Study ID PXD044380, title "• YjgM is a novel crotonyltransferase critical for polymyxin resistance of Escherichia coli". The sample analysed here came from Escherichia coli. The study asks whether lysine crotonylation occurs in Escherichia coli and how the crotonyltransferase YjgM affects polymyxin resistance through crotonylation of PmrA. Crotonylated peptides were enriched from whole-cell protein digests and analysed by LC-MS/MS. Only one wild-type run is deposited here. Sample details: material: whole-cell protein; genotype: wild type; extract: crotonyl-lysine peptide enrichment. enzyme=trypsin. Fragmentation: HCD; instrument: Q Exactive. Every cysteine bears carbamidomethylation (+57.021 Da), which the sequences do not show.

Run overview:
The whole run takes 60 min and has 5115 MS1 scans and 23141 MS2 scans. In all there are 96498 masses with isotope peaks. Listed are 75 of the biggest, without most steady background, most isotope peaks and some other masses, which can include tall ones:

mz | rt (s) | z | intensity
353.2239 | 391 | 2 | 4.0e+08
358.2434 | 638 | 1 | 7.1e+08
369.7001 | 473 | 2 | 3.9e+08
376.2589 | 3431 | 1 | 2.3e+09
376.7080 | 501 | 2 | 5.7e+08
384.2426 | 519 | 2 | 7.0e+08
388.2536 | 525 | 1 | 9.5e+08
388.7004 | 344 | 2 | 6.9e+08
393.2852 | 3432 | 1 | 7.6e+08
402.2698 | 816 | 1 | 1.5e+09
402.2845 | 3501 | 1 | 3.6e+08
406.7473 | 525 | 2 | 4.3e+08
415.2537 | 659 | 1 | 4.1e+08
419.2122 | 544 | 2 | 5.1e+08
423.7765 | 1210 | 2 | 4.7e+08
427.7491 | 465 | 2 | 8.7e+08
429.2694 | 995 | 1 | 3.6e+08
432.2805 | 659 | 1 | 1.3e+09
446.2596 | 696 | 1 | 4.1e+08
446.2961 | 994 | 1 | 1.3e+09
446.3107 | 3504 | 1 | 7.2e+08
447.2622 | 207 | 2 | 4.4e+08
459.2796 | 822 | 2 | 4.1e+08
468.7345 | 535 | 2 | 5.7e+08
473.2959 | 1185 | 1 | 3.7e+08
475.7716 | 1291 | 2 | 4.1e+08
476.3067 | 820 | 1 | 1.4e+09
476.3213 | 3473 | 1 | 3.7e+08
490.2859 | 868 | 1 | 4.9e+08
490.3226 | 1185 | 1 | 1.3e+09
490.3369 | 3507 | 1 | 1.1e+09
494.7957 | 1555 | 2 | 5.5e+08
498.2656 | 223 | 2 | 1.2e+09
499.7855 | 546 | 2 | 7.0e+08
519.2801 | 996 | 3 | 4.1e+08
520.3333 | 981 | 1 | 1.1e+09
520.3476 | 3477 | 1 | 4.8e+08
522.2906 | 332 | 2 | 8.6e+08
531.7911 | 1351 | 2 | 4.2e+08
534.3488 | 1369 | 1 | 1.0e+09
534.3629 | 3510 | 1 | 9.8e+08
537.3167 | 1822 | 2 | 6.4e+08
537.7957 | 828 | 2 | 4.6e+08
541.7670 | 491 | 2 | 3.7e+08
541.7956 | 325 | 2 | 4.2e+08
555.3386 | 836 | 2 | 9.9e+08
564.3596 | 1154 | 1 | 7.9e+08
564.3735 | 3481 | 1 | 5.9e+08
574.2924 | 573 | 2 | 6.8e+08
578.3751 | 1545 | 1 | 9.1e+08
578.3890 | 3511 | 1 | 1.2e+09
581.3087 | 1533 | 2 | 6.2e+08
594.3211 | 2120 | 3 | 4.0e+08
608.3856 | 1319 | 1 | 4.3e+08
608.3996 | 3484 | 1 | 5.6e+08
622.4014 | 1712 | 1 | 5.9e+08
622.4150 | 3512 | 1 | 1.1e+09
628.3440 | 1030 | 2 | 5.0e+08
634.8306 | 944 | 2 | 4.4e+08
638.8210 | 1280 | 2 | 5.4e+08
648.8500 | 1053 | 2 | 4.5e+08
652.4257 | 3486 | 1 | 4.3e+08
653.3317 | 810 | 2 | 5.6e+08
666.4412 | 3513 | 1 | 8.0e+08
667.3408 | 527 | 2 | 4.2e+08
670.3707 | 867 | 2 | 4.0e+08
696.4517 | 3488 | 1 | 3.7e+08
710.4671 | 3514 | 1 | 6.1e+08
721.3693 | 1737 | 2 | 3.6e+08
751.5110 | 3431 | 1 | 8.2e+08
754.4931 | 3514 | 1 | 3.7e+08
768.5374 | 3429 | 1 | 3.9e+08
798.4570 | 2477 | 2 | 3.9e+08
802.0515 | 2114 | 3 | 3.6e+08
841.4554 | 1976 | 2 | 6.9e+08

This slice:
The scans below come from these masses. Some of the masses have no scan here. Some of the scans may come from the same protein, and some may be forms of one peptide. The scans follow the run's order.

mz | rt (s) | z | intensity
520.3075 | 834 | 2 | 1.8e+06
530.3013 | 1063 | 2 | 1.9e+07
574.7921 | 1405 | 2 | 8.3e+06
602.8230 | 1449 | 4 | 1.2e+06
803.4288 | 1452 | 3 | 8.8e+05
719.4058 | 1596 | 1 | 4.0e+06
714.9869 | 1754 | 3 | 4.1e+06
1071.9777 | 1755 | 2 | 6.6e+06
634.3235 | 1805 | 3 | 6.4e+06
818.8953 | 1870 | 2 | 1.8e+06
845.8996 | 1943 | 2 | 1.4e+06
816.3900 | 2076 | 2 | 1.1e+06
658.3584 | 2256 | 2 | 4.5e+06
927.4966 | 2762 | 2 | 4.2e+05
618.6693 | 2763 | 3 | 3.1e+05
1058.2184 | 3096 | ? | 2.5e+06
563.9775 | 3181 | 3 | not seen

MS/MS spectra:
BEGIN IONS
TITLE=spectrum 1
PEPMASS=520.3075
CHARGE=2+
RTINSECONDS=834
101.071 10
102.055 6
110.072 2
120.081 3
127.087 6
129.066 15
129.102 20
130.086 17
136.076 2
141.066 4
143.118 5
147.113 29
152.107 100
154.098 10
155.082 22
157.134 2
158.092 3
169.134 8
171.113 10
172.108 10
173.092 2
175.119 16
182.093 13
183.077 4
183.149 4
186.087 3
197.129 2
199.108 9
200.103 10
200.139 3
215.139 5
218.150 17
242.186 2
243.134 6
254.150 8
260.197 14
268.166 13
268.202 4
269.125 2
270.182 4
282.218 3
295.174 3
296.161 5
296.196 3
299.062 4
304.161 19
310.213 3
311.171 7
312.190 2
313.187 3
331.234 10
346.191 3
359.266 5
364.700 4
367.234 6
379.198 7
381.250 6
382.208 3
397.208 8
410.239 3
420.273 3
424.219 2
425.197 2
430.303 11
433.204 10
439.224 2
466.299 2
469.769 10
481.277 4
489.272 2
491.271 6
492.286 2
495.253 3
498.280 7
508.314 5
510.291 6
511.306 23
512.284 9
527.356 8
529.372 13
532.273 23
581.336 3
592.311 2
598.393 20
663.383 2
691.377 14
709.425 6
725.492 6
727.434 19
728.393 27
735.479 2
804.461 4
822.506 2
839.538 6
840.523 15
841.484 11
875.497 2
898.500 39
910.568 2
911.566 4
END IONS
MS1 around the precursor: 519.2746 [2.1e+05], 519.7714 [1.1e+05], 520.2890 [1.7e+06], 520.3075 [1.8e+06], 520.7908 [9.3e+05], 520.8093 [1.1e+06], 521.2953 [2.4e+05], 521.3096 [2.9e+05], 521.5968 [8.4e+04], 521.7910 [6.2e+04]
Peak identities: 147.11 [y1 +K], 218.15 [y2 +A], 331.23 [y3 +I], 527.36 [y4 +K(+68.03)], 598.39 [y5 +A], 727.43 [y6 +E], 840.52 [y7 +L], 911.57 [y8 +A], 200.10 [b2 +QA], 313.19 [b3 +L], 129.10 [y1-H2O], 130.09 [y1-NH3], 200.14 [y2-H2O], 709.43 [y6-H2O], 822.51 [y7-H2O], 182.09 [b2-H2O], 183.08 [b2-NH3], 295.17 [b3-H2O], 296.16 [b3-NH3], 424.22 [b4-H2O], 495.25 [b5-H2O], 691.38 [b6-H2O], 346.19 [b6-H2O++], 804.46 [b7-H2O], 875.50 [b8-H2O], 101.07 [a1], 172.11 [a2], 511.31 [precursor-H2O++], 379.20 [internal EAK(+68.03)-H2O], 381.25 [internal AK(+68.03)I], 397.21 [internal EAK(+68.03)], 510.29 [internal LEAK(+68.03)], 102.06 [imm E]
Putative peptide: QALEAK(+68.03)IAK
Conf.: 0.90
Competing matches: n/a
From: Recombination-associated protein RdgC (rdgC, Q8XEA1)

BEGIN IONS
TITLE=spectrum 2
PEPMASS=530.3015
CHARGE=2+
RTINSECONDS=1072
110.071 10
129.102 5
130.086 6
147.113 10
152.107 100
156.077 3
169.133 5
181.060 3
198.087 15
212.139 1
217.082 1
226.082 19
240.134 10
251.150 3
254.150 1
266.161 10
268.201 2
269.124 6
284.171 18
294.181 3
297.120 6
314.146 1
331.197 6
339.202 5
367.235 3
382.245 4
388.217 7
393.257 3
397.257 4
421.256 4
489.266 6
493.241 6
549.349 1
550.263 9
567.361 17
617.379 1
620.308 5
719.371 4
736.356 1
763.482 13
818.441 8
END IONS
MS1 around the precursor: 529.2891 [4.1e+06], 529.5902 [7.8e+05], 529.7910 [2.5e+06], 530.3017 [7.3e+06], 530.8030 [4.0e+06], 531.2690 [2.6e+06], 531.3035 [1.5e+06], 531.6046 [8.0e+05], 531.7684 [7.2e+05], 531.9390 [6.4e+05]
Peak identities: no ion series assigned
Putative peptide: no confident match

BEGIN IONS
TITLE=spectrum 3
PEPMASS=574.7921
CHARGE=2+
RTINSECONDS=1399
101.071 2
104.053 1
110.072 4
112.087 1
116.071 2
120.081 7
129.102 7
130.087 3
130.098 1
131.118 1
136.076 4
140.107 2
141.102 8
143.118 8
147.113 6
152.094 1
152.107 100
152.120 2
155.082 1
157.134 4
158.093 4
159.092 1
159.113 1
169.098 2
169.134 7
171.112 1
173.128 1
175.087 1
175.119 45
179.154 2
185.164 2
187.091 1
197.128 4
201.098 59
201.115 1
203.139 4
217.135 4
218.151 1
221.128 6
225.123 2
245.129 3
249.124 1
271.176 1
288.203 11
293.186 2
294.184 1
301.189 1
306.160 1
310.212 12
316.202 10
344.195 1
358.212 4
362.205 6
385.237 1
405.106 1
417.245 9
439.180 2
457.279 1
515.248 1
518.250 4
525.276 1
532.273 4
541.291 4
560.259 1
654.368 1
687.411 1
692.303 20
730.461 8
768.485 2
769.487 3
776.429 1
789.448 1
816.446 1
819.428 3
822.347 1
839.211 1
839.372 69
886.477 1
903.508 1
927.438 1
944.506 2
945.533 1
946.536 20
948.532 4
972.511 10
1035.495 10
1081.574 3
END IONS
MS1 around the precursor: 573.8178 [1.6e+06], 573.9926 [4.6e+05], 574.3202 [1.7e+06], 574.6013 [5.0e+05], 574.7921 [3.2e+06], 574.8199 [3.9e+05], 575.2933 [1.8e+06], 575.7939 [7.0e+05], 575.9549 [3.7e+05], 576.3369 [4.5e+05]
Peak identities: 175.12 [y1 +R], 288.20 [y2 +L], 417.25 [y3 +E], 532.27 [y4 +D], 692.30 [y5 +C], 839.37 [y6 +F], 1035.50 [y7 +K(+68.03)], 518.25 [y7++], 310.21 [b2 +LK(+68.03)], 457.28 [b3 +F], 158.09 [y1-NH3], 271.18 [y2-NH3], 515.25 [y4-NH3], 822.35 [y6-NH3], 293.19 [b2-NH3], 405.11 [internal CDE], 112.09 [imm R-NH3], 120.08 [imm F]
Putative peptide: LK(+68.03)FCDELR
Conf.: 0.99
Competing matches: n/a
From: Recombination-associated protein RdgC (rdgC, Q8XEA1)

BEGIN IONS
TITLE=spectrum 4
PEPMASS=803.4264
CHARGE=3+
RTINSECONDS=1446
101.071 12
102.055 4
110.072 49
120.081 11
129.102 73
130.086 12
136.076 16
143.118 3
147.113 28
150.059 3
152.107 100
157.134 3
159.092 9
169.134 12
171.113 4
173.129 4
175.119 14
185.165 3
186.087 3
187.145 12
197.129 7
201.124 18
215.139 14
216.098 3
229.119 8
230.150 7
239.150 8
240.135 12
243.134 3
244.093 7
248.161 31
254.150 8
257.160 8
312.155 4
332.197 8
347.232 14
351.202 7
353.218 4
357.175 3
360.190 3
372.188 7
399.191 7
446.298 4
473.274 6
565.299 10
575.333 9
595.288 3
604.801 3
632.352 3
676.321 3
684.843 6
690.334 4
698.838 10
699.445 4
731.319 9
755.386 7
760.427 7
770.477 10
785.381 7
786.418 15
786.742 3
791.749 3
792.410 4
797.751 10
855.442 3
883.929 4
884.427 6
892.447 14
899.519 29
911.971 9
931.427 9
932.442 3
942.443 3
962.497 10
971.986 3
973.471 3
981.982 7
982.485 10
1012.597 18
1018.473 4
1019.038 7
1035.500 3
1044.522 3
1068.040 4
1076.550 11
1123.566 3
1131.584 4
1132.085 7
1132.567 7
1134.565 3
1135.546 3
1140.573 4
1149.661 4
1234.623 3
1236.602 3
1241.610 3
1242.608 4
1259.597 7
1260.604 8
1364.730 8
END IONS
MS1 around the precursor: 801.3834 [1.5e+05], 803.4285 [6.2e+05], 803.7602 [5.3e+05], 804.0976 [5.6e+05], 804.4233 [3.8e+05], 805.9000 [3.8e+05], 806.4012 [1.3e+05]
Peak identities: 147.11 [y1 +K], 248.16 [y2 +T], 347.23 [y3 +V], 446.30 [y4 +V], 699.45 [y6 +GK(+68.03)], 770.48 [y7 +A], 899.52 [y8 +E], 1012.60 [y9 +I], 1149.66 [y10 +H], 575.33 [y10++], 632.35 [y11++ +N], 1364.73 [y12 +T], 911.97 [y16++], 962.50 [y17++ +T], 1019.04 [y18++ +L], 1076.55 [y19++ +D], 1140.57 [y20++ +Q], 257.16 [b2 +KQ], 372.19 [b3 +D], 931.43 [b8], 1044.52 [b9 +I], 1259.60 [b11 +TN], 698.84 [b12++ +H], 755.39 [b13++ +I], 883.93 [b16++ +EAG], 981.98 [b17++ +K(+68.03)], 1131.58 [b20++ +VVT], 129.10 [y1-H2O], 130.09 [y1-NH3], 230.15 [y2-H2O], 215.14 [y4-NH3++], 1068.04 [y19-NH3++], 1132.09 [y20-NH3++], 239.15 [b2-H2O], 240.14 [b2-NH3], 120.08 [b2-H2O++], 785.38 [b7-NH3], 1241.61 [b11-H2O], 1242.61 [b11-NH3], 690.33 [b12-NH3++], 973.47 [b17-NH3++], 797.75 [precursor-NH3+++], 173.13 [internal VT-CO], 201.12 [internal VT], 216.10 [internal TN], 229.12 [internal DL], 243.13 [internal EI], 244.09 [internal QD], 254.15 [internal GK(+68.03)], 353.22 [internal GK(+68.03)V], 357.18 [internal QDL], 101.07 [imm Q], 102.06 [imm E], 110.07 [imm H], 884.43 [b16++ 13C], 982.49 [b17++ 13C], 1260.60 [b11 13C]
Putative peptide: KQDLTSEEITNHIEAGK(+68.03)VVTK
Conf.: 0.99
Competing matches: n/a
From: Recombination-associated protein RdgC (rdgC, Q8XEA1)

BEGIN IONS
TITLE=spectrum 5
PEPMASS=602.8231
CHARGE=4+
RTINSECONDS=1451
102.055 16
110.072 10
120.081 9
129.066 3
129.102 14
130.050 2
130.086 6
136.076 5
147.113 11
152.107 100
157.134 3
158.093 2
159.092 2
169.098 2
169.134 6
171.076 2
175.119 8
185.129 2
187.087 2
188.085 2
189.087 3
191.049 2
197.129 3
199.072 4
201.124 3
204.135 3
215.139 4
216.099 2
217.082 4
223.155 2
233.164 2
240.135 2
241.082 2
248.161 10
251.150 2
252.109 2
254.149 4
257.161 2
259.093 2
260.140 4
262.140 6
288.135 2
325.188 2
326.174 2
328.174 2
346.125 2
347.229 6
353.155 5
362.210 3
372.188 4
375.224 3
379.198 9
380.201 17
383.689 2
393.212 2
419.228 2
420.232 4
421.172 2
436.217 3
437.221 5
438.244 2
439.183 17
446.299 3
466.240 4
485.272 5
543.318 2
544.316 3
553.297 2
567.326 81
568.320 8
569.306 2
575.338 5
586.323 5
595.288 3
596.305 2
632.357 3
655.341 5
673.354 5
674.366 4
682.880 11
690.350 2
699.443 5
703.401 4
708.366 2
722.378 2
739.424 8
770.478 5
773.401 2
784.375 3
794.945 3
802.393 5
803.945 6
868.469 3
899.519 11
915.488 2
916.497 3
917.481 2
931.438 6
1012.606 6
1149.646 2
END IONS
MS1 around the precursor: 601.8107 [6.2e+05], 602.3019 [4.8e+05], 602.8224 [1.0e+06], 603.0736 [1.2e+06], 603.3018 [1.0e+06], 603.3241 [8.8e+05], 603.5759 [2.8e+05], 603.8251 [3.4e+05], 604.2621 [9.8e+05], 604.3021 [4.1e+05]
The same neutral mass as scan 4, at another charge and at about the same time. Recurring here: scan 4's y3, y4, y6, y7, y8, y9, y10++ and y11++.
Peak identities: 147.11 [y1 +K], 248.16 [y2 +T], 347.23 [y3 +V], 446.30 [y4 +V], 699.44 [y6 +GK(+68.03)], 770.48 [y7 +A], 899.52 [y8 +E], 1012.61 [y9 +I], 575.34 [y10++ +H], 632.36 [y11++ +N], 682.88 [y12++ +T], 739.42 [y13++ +I], 803.95 [y14++ +E], 868.47 [y15++ +E], 257.16 [b2 +KQ], 372.19 [b3 +D], 485.27 [b4 +L], 586.32 [b5 +T], 673.35 [b6 +S], 802.39 [b7 +E], 931.44 [b8 +E], 129.10 [y1-H2O], 130.09 [y1-NH3], 215.14 [y4-NH3++], 674.37 [y12-NH3++], 794.95 [y14-H2O++], 240.14 [b2-NH3], 120.08 [b2-H2O++], 655.34 [b6-H2O], 328.17 [b6-H2O++], 325.19 [internal AGK(+68.03)], 346.13 [internal SEE], 353.16 [internal TNH], 466.24 [internal ITNH], 102.06 [imm E], 110.07 [imm H]
Putative peptide: KQDLTSEEITNHIEAGK(+68.03)VVTK
Conf.: 0.99
Competing matches: n/a
From: Recombination-associated protein RdgC (rdgC, Q8XEA1)

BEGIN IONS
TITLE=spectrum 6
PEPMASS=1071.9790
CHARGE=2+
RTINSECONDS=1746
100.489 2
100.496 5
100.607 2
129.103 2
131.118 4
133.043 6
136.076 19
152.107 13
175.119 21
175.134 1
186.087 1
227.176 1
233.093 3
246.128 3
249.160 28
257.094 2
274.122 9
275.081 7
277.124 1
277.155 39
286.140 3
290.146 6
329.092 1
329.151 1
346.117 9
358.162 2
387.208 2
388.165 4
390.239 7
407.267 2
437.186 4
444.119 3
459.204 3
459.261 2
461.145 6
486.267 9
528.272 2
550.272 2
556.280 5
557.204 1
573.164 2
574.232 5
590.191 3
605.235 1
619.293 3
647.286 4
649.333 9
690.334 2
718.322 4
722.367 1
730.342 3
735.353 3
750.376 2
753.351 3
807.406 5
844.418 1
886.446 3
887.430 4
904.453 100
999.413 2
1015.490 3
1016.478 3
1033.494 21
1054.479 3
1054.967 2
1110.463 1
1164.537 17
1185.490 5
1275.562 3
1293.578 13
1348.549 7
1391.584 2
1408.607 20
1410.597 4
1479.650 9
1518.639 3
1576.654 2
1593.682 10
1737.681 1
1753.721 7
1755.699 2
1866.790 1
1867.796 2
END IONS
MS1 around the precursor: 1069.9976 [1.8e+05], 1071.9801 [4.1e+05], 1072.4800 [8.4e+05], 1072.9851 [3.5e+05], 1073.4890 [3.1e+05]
Peak identities: 175.12 [y1 +R], 290.15 [y2 +D], 486.27 [y3 +K(+68.03)], 649.33 [y4 +Y], 750.38 [y5 +T], 807.41 [y6 +G], 904.45 [y7 +P], 1033.49 [y8 +E], 1164.54 [y9 +M], 1293.58 [y10 +E], 647.29 [y10++], 1408.61 [y11 +D], 1479.65 [y12 +A], 1593.68 [y13 +N], 1753.72 [y14 +C], 1866.79 [y15 +L], 277.16 [b2 +YL], 390.24 [b3 +L], 550.27 [b4 +C], 735.35 [b6 +NA], 1110.46 [b9 +DEM], 886.45 [y7-H2O], 887.43 [y7-NH3], 1015.49 [y8-H2O], 1016.48 [y8-NH3], 1275.56 [y10-H2O], 1391.58 [y11-NH3], 1576.65 [y13-NH3], 718.32 [b6-NH3], 249.16 [a2], 186.09 [internal NA], 227.18 [internal LL], 246.13 [internal LC-CO], 274.12 [internal LC], 275.08 [internal CN], 346.12 [internal CNA], 387.21 [internal LLC], 388.17 [internal LCN], 459.20 [internal LCNA], 461.15 [internal CNAD], 730.34 [internal PGTYK(+68.03)D], 133.04 [imm C(cam)], 136.08 [imm Y], 1867.80 [y15 13C]
Putative peptide: YLLCNADEMEPGTYK(+68.03)DR
Conf.: 0.99
Competing matches: n/a
From: NADH-quinone oxidoreductase subunit F (nuoF, P31979)

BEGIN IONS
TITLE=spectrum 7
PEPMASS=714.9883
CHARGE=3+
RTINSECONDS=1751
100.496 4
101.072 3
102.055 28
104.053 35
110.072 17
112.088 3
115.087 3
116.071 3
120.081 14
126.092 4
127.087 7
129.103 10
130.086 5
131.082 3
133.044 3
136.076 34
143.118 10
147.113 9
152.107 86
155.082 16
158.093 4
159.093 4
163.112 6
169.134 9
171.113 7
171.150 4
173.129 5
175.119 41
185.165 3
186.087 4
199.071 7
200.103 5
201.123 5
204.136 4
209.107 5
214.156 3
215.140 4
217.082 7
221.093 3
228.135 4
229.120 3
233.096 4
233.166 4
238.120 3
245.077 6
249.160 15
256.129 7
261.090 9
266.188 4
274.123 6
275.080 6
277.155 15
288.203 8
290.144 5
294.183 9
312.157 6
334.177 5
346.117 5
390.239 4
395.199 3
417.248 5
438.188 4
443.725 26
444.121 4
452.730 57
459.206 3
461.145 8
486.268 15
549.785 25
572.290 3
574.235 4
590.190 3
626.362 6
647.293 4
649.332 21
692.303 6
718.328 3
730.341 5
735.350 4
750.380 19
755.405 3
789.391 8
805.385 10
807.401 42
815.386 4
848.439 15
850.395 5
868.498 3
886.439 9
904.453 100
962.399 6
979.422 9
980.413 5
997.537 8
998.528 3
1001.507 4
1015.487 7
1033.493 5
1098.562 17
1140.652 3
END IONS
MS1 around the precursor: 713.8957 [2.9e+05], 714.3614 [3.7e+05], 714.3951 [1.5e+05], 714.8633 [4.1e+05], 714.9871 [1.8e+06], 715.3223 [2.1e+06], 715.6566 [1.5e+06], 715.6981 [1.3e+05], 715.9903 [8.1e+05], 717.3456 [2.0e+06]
The same neutral mass as scan 6, in a different charge state and at about the same time. Shared peaks include that scan's y2, y3, y4, y5, y6, y7, y8 and y10++.
Peak identities: 175.12 [y1 +R], 290.14 [y2 +D], 486.27 [y3 +K(+68.03)], 649.33 [y4 +Y], 750.38 [y5 +T], 807.40 [y6 +G], 904.45 [y7 +P], 452.73 [y7++], 1033.49 [y8 +E], 647.29 [y10++ +EM], 277.16 [b2 +YL], 390.24 [b3 +L], 735.35 [b6 +CNA], 979.42 [b8 +DE], 158.09 [y1-NH3], 789.39 [y6-H2O], 395.20 [y6-H2O++], 886.44 [y7-H2O], 443.73 [y7-H2O++], 1015.49 [y8-H2O], 718.33 [b6-NH3], 962.40 [b8-NH3], 249.16 [a2], 127.09 [internal PG-CO], 155.08 [internal PG], 186.09 [internal NA], 217.08 [internal DE-CO], 233.10 [internal EM-CO], 238.12 [internal PGT-H2O], 245.08 [internal DE], 256.13 [internal PGT], 261.09 [internal EM], 274.12 [internal LC], 275.08 [internal CN], 312.16 [internal K(+68.03)D], 346.12 [internal CNA], 459.21 [internal LCNA], 461.15 [internal CNAD], 730.34 [internal PGTYK(+68.03)D], 102.06 [imm E], 104.05 [imm M], 112.09 [imm R-NH3], 133.04 [imm C(cam)], 136.08 [imm Y]
Putative peptide: YLLCNADEMEPGTYK(+68.03)DR
Conf.: 0.99
Competing matches: n/a
From: NADH-quinone oxidoreductase subunit F (nuoF, P31979)

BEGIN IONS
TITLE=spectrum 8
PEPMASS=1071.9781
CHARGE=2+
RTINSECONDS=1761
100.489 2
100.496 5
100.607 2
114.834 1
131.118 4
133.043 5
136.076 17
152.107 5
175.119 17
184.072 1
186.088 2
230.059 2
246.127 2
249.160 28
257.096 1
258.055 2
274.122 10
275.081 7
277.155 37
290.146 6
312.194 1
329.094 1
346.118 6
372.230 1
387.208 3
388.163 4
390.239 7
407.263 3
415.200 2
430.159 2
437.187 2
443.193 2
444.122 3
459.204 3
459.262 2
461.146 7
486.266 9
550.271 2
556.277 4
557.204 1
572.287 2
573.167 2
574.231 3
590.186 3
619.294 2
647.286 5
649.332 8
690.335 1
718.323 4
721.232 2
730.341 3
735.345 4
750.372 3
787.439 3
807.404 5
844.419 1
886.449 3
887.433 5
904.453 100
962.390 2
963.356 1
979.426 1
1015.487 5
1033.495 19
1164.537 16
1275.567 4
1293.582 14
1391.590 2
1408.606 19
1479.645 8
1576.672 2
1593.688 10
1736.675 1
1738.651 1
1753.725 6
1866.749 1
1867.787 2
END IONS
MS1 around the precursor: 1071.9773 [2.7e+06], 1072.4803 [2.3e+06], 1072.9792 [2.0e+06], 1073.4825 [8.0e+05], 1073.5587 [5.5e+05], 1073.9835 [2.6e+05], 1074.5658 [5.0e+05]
Same neutral mass as scan 7, at another charge and at about the same time. The peaks in common include that scan's y1, y2, y3, y4, y5, y6, y7 and y8.
Peak identities: 175.12 [y1 +R], 290.15 [y2 +D], 486.27 [y3 +K(+68.03)], 649.33 [y4 +Y], 750.37 [y5 +T], 807.40 [y6 +G], 904.45 [y7 +P], 1033.50 [y8 +E], 1164.54 [y9 +M], 1293.58 [y10 +E], 1408.61 [y11 +D], 1479.65 [y12 +A], 1593.69 [y13 +N], 1753.73 [y14 +C], 277.16 [b2 +YL], 390.24 [b3 +L], 550.27 [b4 +C], 735.35 [b6 +NA], 979.43 [b8 +DE], 886.45 [y7-H2O], 887.43 [y7-NH3], 1015.49 [y8-H2O], 1275.57 [y10-H2O], 1391.59 [y11-NH3], 1576.67 [y13-NH3], 1736.68 [y14-NH3], 372.23 [b3-H2O], 718.32 [b6-NH3], 962.39 [b8-NH3], 249.16 [a2], 186.09 [internal NA], 246.13 [internal LC-CO], 274.12 [internal LC], 275.08 [internal CN], 346.12 [internal CNA], 387.21 [internal LLC], 388.16 [internal LCN], 430.16 [internal NADE], 459.20 [internal LCNA], 461.15 [internal CNAD], 730.34 [internal PGTYK(+68.03)D], 133.04 [imm C(cam)], 136.08 [imm Y]
Putative peptide: YLLCNADEMEPGTYK(+68.03)DR
Conf.: 0.99
Competing matches: n/a
From: NADH-quinone oxidoreductase subunit F (nuoF, P31979)

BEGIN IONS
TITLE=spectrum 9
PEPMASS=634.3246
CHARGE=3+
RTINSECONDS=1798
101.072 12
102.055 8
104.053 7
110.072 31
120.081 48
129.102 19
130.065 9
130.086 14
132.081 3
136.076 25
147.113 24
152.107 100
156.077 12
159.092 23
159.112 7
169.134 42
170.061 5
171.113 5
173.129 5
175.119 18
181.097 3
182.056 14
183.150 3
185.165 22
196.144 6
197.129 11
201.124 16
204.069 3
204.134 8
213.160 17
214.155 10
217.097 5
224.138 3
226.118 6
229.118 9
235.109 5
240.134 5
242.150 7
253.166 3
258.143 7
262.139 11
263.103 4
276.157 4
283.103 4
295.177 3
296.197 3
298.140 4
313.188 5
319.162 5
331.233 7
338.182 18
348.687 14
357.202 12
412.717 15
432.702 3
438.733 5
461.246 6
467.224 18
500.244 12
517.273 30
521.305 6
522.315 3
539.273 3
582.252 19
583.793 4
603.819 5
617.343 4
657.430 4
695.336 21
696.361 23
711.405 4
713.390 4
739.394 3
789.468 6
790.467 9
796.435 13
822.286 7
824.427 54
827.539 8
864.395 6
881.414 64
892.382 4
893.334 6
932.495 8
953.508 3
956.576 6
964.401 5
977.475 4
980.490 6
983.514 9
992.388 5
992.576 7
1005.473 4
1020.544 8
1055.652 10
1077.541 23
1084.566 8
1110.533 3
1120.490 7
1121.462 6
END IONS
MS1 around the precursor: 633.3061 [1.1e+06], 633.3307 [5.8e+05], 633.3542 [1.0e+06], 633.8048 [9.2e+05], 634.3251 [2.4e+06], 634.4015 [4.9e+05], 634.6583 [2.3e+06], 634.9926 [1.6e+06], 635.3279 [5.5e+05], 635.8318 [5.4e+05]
Peak identities: 175.12 [y1 +R], 338.18 [y2 +Y], 467.22 [y3 +E], 582.25 [y4 +D], 695.34 [y5 +L], 881.41 [y6 +W], 980.49 [y7 +V], 1077.54 [y8 +P], 539.27 [y8++], 500.24 [b4], 696.36 [b5 +K(+68.03)], 348.69 [b5++], 824.43 [b6 +Q], 412.72 [b6++], 461.25 [b7++ +P], 1020.54 [b8 +V], 603.82 [b9++ +W], 864.40 [y6-NH3], 432.70 [y6-NH3++], 253.17 [b2-NH3], 796.44 [a6], 521.31 [internal K(+68.03)QPV], 101.07 [imm Q], 102.06 [imm E], 136.08 [imm Y], 159.09 [imm W]
Putative peptide: LRDDK(+68.03)QPVWLDEYR
Conf.: 0.99
Competing matches: n/a
From: NADH-quinone oxidoreductase subunit F (nuoF, P31979)

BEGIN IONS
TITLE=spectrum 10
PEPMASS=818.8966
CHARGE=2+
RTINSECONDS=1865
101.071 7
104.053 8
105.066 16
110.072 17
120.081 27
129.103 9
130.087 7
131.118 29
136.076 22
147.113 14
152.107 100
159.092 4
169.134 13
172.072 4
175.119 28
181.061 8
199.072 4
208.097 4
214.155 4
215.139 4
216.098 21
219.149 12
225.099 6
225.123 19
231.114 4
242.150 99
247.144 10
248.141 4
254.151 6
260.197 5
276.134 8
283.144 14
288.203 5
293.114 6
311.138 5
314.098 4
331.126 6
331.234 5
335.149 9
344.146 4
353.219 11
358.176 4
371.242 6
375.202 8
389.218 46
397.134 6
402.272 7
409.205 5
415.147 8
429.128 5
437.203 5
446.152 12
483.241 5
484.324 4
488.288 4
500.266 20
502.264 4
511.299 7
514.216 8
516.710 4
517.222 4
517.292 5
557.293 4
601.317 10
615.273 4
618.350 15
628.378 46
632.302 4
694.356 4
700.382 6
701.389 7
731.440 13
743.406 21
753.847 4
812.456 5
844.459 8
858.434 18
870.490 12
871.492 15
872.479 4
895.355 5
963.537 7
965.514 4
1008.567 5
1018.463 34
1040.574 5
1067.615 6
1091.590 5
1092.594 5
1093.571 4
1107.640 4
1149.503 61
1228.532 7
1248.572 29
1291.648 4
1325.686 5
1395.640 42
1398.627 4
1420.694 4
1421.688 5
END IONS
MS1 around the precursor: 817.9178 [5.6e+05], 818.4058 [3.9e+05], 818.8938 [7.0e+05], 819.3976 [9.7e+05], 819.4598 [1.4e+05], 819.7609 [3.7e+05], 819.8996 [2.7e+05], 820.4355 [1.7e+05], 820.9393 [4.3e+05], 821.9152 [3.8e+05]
Peak identities: 175.12 [y1 +R], 371.24 [y2 +K(+68.03)], 484.32 [y3 +L], 628.38 [y5 +GS], 743.41 [y6 +D], 858.43 [y7 +D], 1018.46 [y8 +C], 1149.50 [y9 +M], 1248.57 [y10 +V], 1395.64 [y11 +F], 242.15 [b2 +IQ], 389.22 [b3 +F], 488.29 [b4 +V], 753.85 [y12-NH3++], 225.12 [b2-NH3], 601.32 [b5-H2O], 214.16 [a2], 219.15 [internal FV-CO], 247.14 [internal FV], 248.14 [internal QF-CO], 276.13 [internal QF], 375.20 [internal QFV], 101.07 [imm Q], 104.05 [imm M], 120.08 [imm F]
Putative peptide: IQFVMCDDGSLK(+68.03)R
Conf.: 0.99
Competing matches: n/a
From: Recombination-associated protein RdgC (rdgC, Q8XEA1)

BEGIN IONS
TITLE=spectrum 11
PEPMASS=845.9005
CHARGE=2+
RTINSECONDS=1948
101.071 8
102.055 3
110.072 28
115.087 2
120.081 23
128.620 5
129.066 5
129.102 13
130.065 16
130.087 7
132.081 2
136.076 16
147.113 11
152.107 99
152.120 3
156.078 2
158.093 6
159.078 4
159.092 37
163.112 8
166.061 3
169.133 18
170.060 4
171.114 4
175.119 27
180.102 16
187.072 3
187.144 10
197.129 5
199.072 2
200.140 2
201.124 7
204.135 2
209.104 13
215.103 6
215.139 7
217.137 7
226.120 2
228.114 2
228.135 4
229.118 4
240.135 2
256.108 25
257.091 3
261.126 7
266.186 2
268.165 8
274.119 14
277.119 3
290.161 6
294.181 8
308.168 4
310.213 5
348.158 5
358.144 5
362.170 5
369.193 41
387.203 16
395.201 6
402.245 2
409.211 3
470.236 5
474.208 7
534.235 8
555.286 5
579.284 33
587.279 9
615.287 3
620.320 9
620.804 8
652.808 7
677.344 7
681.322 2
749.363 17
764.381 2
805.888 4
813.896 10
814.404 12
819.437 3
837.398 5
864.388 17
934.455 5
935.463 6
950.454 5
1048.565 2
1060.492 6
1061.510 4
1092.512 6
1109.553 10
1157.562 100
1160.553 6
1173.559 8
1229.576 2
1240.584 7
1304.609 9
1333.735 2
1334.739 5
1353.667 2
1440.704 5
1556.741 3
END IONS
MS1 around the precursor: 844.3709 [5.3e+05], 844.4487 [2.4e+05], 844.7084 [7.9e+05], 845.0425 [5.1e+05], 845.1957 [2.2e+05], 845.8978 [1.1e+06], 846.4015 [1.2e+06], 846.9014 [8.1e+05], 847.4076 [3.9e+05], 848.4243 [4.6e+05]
Peak identities: 175.12 [y1 +R], 402.25 [y3 +NI], 620.32 [y5 +SM], 749.36 [y6 +E], 864.39 [y7 +D], 1157.56 [y9 +PK(+68.03)], 579.28 [y9++], 1304.61 [y10 +M(+15.99)], 652.81 [y10++], 274.12 [b2 +WS], 387.20 [b3 +L], 534.24 [b4 +M(+15.99)], 158.09 [y1-NH3], 620.80 [y10-CH4SO++], 256.11 [b2-H2O], 369.19 [b3-H2O], 837.40 [precursor-NH3++], 348.16 [internal SLM(+15.99)], 409.21 [internal PK(+68.03)D], 102.06 [imm E], 159.09 [imm W]
Putative peptide: WSLM(+15.99)PK(+68.03)DESMNIR
Conf.: 0.99
Competing matches: n/a
From: NADH-quinone oxidoreductase subunit F (nuoF, P31979)

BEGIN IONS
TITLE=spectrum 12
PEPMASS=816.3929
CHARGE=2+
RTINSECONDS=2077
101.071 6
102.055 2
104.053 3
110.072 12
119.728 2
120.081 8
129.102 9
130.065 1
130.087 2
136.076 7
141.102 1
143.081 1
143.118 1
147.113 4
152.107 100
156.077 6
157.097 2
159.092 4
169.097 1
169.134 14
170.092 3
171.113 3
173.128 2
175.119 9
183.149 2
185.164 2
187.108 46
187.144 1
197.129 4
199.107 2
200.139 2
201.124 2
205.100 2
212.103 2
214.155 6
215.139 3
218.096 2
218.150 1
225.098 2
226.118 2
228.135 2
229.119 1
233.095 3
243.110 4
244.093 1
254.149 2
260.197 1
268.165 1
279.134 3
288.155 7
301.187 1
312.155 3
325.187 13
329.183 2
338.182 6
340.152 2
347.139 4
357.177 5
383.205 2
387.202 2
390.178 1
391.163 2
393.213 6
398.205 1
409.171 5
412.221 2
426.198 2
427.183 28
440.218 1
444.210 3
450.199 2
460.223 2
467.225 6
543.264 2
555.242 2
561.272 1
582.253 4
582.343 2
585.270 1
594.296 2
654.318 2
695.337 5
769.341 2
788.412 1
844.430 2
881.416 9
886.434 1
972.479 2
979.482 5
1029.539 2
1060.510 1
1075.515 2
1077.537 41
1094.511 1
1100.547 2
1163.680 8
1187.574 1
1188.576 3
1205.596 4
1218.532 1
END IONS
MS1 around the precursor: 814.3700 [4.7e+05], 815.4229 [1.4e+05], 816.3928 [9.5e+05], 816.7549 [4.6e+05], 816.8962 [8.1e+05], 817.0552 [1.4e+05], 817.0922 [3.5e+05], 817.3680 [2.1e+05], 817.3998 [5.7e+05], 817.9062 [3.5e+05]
Relative to scan 9, the neutral mass is about 269.18 Da lighter. The peaks in common include scan 9's y1, y2, y3, y4, y5, y6 and y8. Moved by the same mass: that scan's b5 to 427.18 (b3 here), b6 to 555.24 (b4 here).
Peak identities: 175.12 [y1 +R], 338.18 [y2 +Y], 467.23 [y3 +E], 582.25 [y4 +D], 695.34 [y5 +L], 881.42 [y6 +W], 1077.54 [y8 +PV], 1205.60 [y9 +Q], 427.18 [b3 +DDK(+68.03)], 555.24 [b4 +Q], 450.20 [y3-NH3], 1060.51 [y8-NH3], 1187.57 [y9-H2O], 1188.58 [y9-NH3], 594.30 [y9-H2O++], 409.17 [b3-H2O], 460.22 [b7-H2O++], 325.19 [internal QPV], 101.07 [imm Q], 102.06 [imm E], 136.08 [imm Y], 159.09 [imm W]
Putative peptide: DDK(+68.03)QPVWLDEYR
Conf.: 0.99
Competing matches: n/a
From: NADH-quinone oxidoreductase subunit F (nuoF, P31979)

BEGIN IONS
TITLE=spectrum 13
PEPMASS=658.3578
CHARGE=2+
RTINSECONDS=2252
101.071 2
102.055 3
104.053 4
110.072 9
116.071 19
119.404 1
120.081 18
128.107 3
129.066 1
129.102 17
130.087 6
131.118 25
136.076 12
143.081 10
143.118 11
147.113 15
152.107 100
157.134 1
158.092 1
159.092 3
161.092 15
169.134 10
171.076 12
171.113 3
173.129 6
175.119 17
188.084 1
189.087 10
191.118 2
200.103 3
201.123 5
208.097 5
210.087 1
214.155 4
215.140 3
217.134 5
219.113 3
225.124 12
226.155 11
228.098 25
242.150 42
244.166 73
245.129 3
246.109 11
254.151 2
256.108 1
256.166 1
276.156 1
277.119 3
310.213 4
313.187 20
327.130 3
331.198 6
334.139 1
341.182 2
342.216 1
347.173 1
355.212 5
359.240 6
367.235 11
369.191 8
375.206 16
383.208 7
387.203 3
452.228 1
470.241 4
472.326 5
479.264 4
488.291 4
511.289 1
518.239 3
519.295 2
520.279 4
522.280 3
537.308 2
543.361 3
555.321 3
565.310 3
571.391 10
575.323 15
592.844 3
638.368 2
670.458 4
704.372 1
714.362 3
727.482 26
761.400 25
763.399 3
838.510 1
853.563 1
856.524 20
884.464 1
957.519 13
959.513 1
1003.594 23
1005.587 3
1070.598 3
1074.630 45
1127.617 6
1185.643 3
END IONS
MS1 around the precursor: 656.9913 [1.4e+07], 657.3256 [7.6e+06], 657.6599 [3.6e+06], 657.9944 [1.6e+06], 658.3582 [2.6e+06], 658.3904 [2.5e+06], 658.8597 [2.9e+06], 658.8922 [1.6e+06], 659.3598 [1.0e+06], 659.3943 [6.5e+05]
Peak identities: 147.11 [y1 +K], 244.17 [y2 +P], 375.21 [y3 +M], 488.29 [y4 +L], 575.32 [y5 +S], 761.40 [y6 +W], 957.52 [y7 +K(+68.03)], 479.26 [y7++], 1070.60 [y8 +L], 1127.62 [y9 +G], 189.09 [b2 +ST], 246.11 [b3 +G], 129.10 [y1-H2O], 130.09 [y1-NH3], 226.16 [y2-H2O], 171.08 [b2-H2O], 228.10 [b3-H2O], 341.18 [b4-H2O], 537.31 [b5-H2O], 161.09 [a2], 367.24 [internal GLK(+68.03)], 369.19 [internal WSL-H2O], 387.20 [internal WSL], 452.23 [internal K(+68.03)WS-H2O], 470.24 [internal K(+68.03)WS], 518.24 [internal WSLM], 104.05 [imm M], 159.09 [imm W]
Putative peptide: STGLK(+68.03)WSLMPK
Conf.: 0.90
Competing matches: n/a
From: NADH-quinone oxidoreductase subunit F (nuoF, P31979)

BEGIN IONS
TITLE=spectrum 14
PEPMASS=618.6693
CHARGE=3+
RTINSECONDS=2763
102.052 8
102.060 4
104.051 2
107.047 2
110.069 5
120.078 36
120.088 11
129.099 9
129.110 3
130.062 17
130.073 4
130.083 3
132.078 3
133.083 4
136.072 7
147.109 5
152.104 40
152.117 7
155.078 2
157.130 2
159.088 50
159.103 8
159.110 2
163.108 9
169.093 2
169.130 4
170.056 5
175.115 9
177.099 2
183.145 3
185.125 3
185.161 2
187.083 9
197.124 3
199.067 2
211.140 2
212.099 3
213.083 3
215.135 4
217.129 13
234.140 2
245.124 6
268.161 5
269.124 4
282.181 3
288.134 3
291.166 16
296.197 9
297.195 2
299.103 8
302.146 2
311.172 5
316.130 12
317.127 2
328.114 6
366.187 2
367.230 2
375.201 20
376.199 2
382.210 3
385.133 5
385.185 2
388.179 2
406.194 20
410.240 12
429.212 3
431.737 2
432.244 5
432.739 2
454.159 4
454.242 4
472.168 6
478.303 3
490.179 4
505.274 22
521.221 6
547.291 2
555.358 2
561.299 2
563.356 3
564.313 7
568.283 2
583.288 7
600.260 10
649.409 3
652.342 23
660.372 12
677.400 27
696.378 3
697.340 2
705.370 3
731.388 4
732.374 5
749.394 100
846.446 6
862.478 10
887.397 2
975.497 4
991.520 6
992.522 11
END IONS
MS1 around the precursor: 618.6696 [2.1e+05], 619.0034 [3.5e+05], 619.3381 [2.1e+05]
Peak identities: 505.27 [y5], 652.34 [y6 +F], 749.39 [y7 +P], 375.20 [y7++], 862.48 [y8 +L], 991.52 [y9 +E], 296.20 [b2 +VK(+68.03)], 410.24 [b3 +N], 564.31 [b5 +PG], 677.40 [b6 +L], 432.24 [b7++ +W], 992.52 [b8 +E], 731.39 [y7-H2O], 732.37 [y7-NH3], 547.29 [b5-NH3], 660.37 [b6-NH3], 846.45 [b7-NH3], 975.50 [b8-NH3], 269.12 [internal NPG], 288.13 [internal WE-CO], 311.17 [internal K(+68.03)N], 316.13 [internal WE], 382.21 [internal NPGL], 429.21 [internal LWE], 454.24 [internal PGLW], 583.29 [internal PGLWE]
Putative peptide: VK(+68.03)NPGLWELPFGTTAR
Conf.: 0.99
Competing matches: n/a
From: NADH-quinone oxidoreductase subunit F (nuoF, P31979)

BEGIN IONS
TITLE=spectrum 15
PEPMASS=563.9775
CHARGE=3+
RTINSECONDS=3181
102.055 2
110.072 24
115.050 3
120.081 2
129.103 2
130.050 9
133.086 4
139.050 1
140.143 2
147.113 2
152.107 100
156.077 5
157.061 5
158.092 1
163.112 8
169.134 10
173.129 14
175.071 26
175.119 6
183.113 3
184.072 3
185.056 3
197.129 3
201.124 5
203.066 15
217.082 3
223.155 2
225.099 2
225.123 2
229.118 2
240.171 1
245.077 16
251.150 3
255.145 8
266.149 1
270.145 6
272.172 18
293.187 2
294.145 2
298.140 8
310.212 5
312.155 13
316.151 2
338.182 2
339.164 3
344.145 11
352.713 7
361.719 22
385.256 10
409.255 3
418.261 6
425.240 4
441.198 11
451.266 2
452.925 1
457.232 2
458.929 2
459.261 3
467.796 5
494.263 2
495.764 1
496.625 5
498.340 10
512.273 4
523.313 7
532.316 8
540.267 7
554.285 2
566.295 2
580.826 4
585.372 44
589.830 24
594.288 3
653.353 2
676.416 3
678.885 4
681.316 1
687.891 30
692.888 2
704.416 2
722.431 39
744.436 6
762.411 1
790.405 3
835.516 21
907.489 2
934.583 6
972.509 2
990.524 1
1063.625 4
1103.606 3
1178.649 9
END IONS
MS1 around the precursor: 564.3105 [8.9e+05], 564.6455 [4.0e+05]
Peak identities: 175.12 [y1 +R], 272.17 [y2 +P], 385.26 [y3 +L], 498.34 [y4 +L], 585.37 [y5 +S], 293.19 [y5++], 722.43 [y6 +H], 361.72 [y6++], 835.52 [y7 +L], 418.26 [y7++], 934.58 [y8 +V], 467.80 [y8++], 1063.63 [y9 +E], 532.32 [y9++], 1178.65 [y10 +D], 589.83 [y10++], 687.89 [y11++ +K(+68.03)], 458.93 [y11+++], 744.44 [y12++ +L], 496.63 [y12+++], 203.07 [b2 +DS], 316.15 [b3 +L], 512.27 [b4 +K(+68.03)], 158.09 [y1-NH3], 255.15 [y2-NH3], 704.42 [y6-H2O], 352.71 [y6-H2O++], 409.26 [y7-H2O++], 523.31 [y9-H2O++], 580.83 [y10-H2O++], 678.89 [y11-H2O++], 185.06 [b2-H2O], 298.14 [b3-H2O], 494.26 [b4-H2O], 175.07 [a2], 173.13 [internal SL-CO], 183.11 [internal SL-H2O], 201.12 [internal SL], 217.08 [internal DE-CO], 223.16 [internal LH-CO], 225.10 [internal HS], 229.12 [internal EV], 245.08 [internal DE], 251.15 [internal LH], 310.21 [internal LK(+68.03)], 312.16 [internal K(+68.03)D], 338.18 [internal LHS], 344.15 [internal DEV], 425.24 [internal LK(+68.03)D], 441.20 [internal K(+68.03)DE], 451.27 [internal LHSL], 457.23 [internal DEVL], 540.27 [internal K(+68.03)DEV], 554.29 [internal LK(+68.03)DE], 102.06 [imm E], 110.07 [imm H], 459.26 [y11+++ 13C]
Putative peptide: DSLK(+68.03)DEVLHSLLPR
Conf.: 0.99
Competing matches: n/a
From: Recombination-associated protein RdgC (rdgC, Q8XEA1)

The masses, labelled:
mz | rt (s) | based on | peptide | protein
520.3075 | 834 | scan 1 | QALEAK(+68.03)IAK | rdgC
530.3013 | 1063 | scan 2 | no label | -
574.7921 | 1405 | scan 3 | LK(+68.03)FCDELR | rdgC
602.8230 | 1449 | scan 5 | KQDLTSEEITNHIEAGK(+68.03)VVTK | rdgC
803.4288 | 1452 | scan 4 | KQDLTSEEITNHIEAGK(+68.03)VVTK | rdgC
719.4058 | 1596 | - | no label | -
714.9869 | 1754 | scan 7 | YLLCNADEMEPGTYK(+68.03)DR | nuoF
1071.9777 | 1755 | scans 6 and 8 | YLLCNADEMEPGTYK(+68.03)DR | nuoF
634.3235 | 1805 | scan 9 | LRDDK(+68.03)QPVWLDEYR | nuoF
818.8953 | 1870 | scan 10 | IQFVMCDDGSLK(+68.03)R | rdgC
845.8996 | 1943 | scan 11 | WSLM(+15.99)PK(+68.03)DESMNIR | nuoF
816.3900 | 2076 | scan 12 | DDK(+68.03)QPVWLDEYR | nuoF
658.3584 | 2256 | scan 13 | STGLK(+68.03)WSLMPK | nuoF
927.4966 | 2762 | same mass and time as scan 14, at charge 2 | VK(+68.03)NPGLWELPFGTTAR | nuoF
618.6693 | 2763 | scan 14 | VK(+68.03)NPGLWELPFGTTAR | nuoF
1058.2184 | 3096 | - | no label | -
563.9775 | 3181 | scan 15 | DSLK(+68.03)DEVLHSLLPR | rdgC

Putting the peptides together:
- Scans 1, 3, 4, 5, 10 and 15: 5 peptides of Recombination-associated protein RdgC (rdgC, Q8XEA1). These scans cover residues 82-90, 105-118, 211-231 and 240-260 of its 303 residues.
- Scans 6, 7, 8, 9, 11, 12, 13 and 14: 6 peptides of NADH-quinone oxidoreductase subunit F (nuoF, P31979). These scans cover residues 17-30, 68-102 and 256-271 of its 445 residues.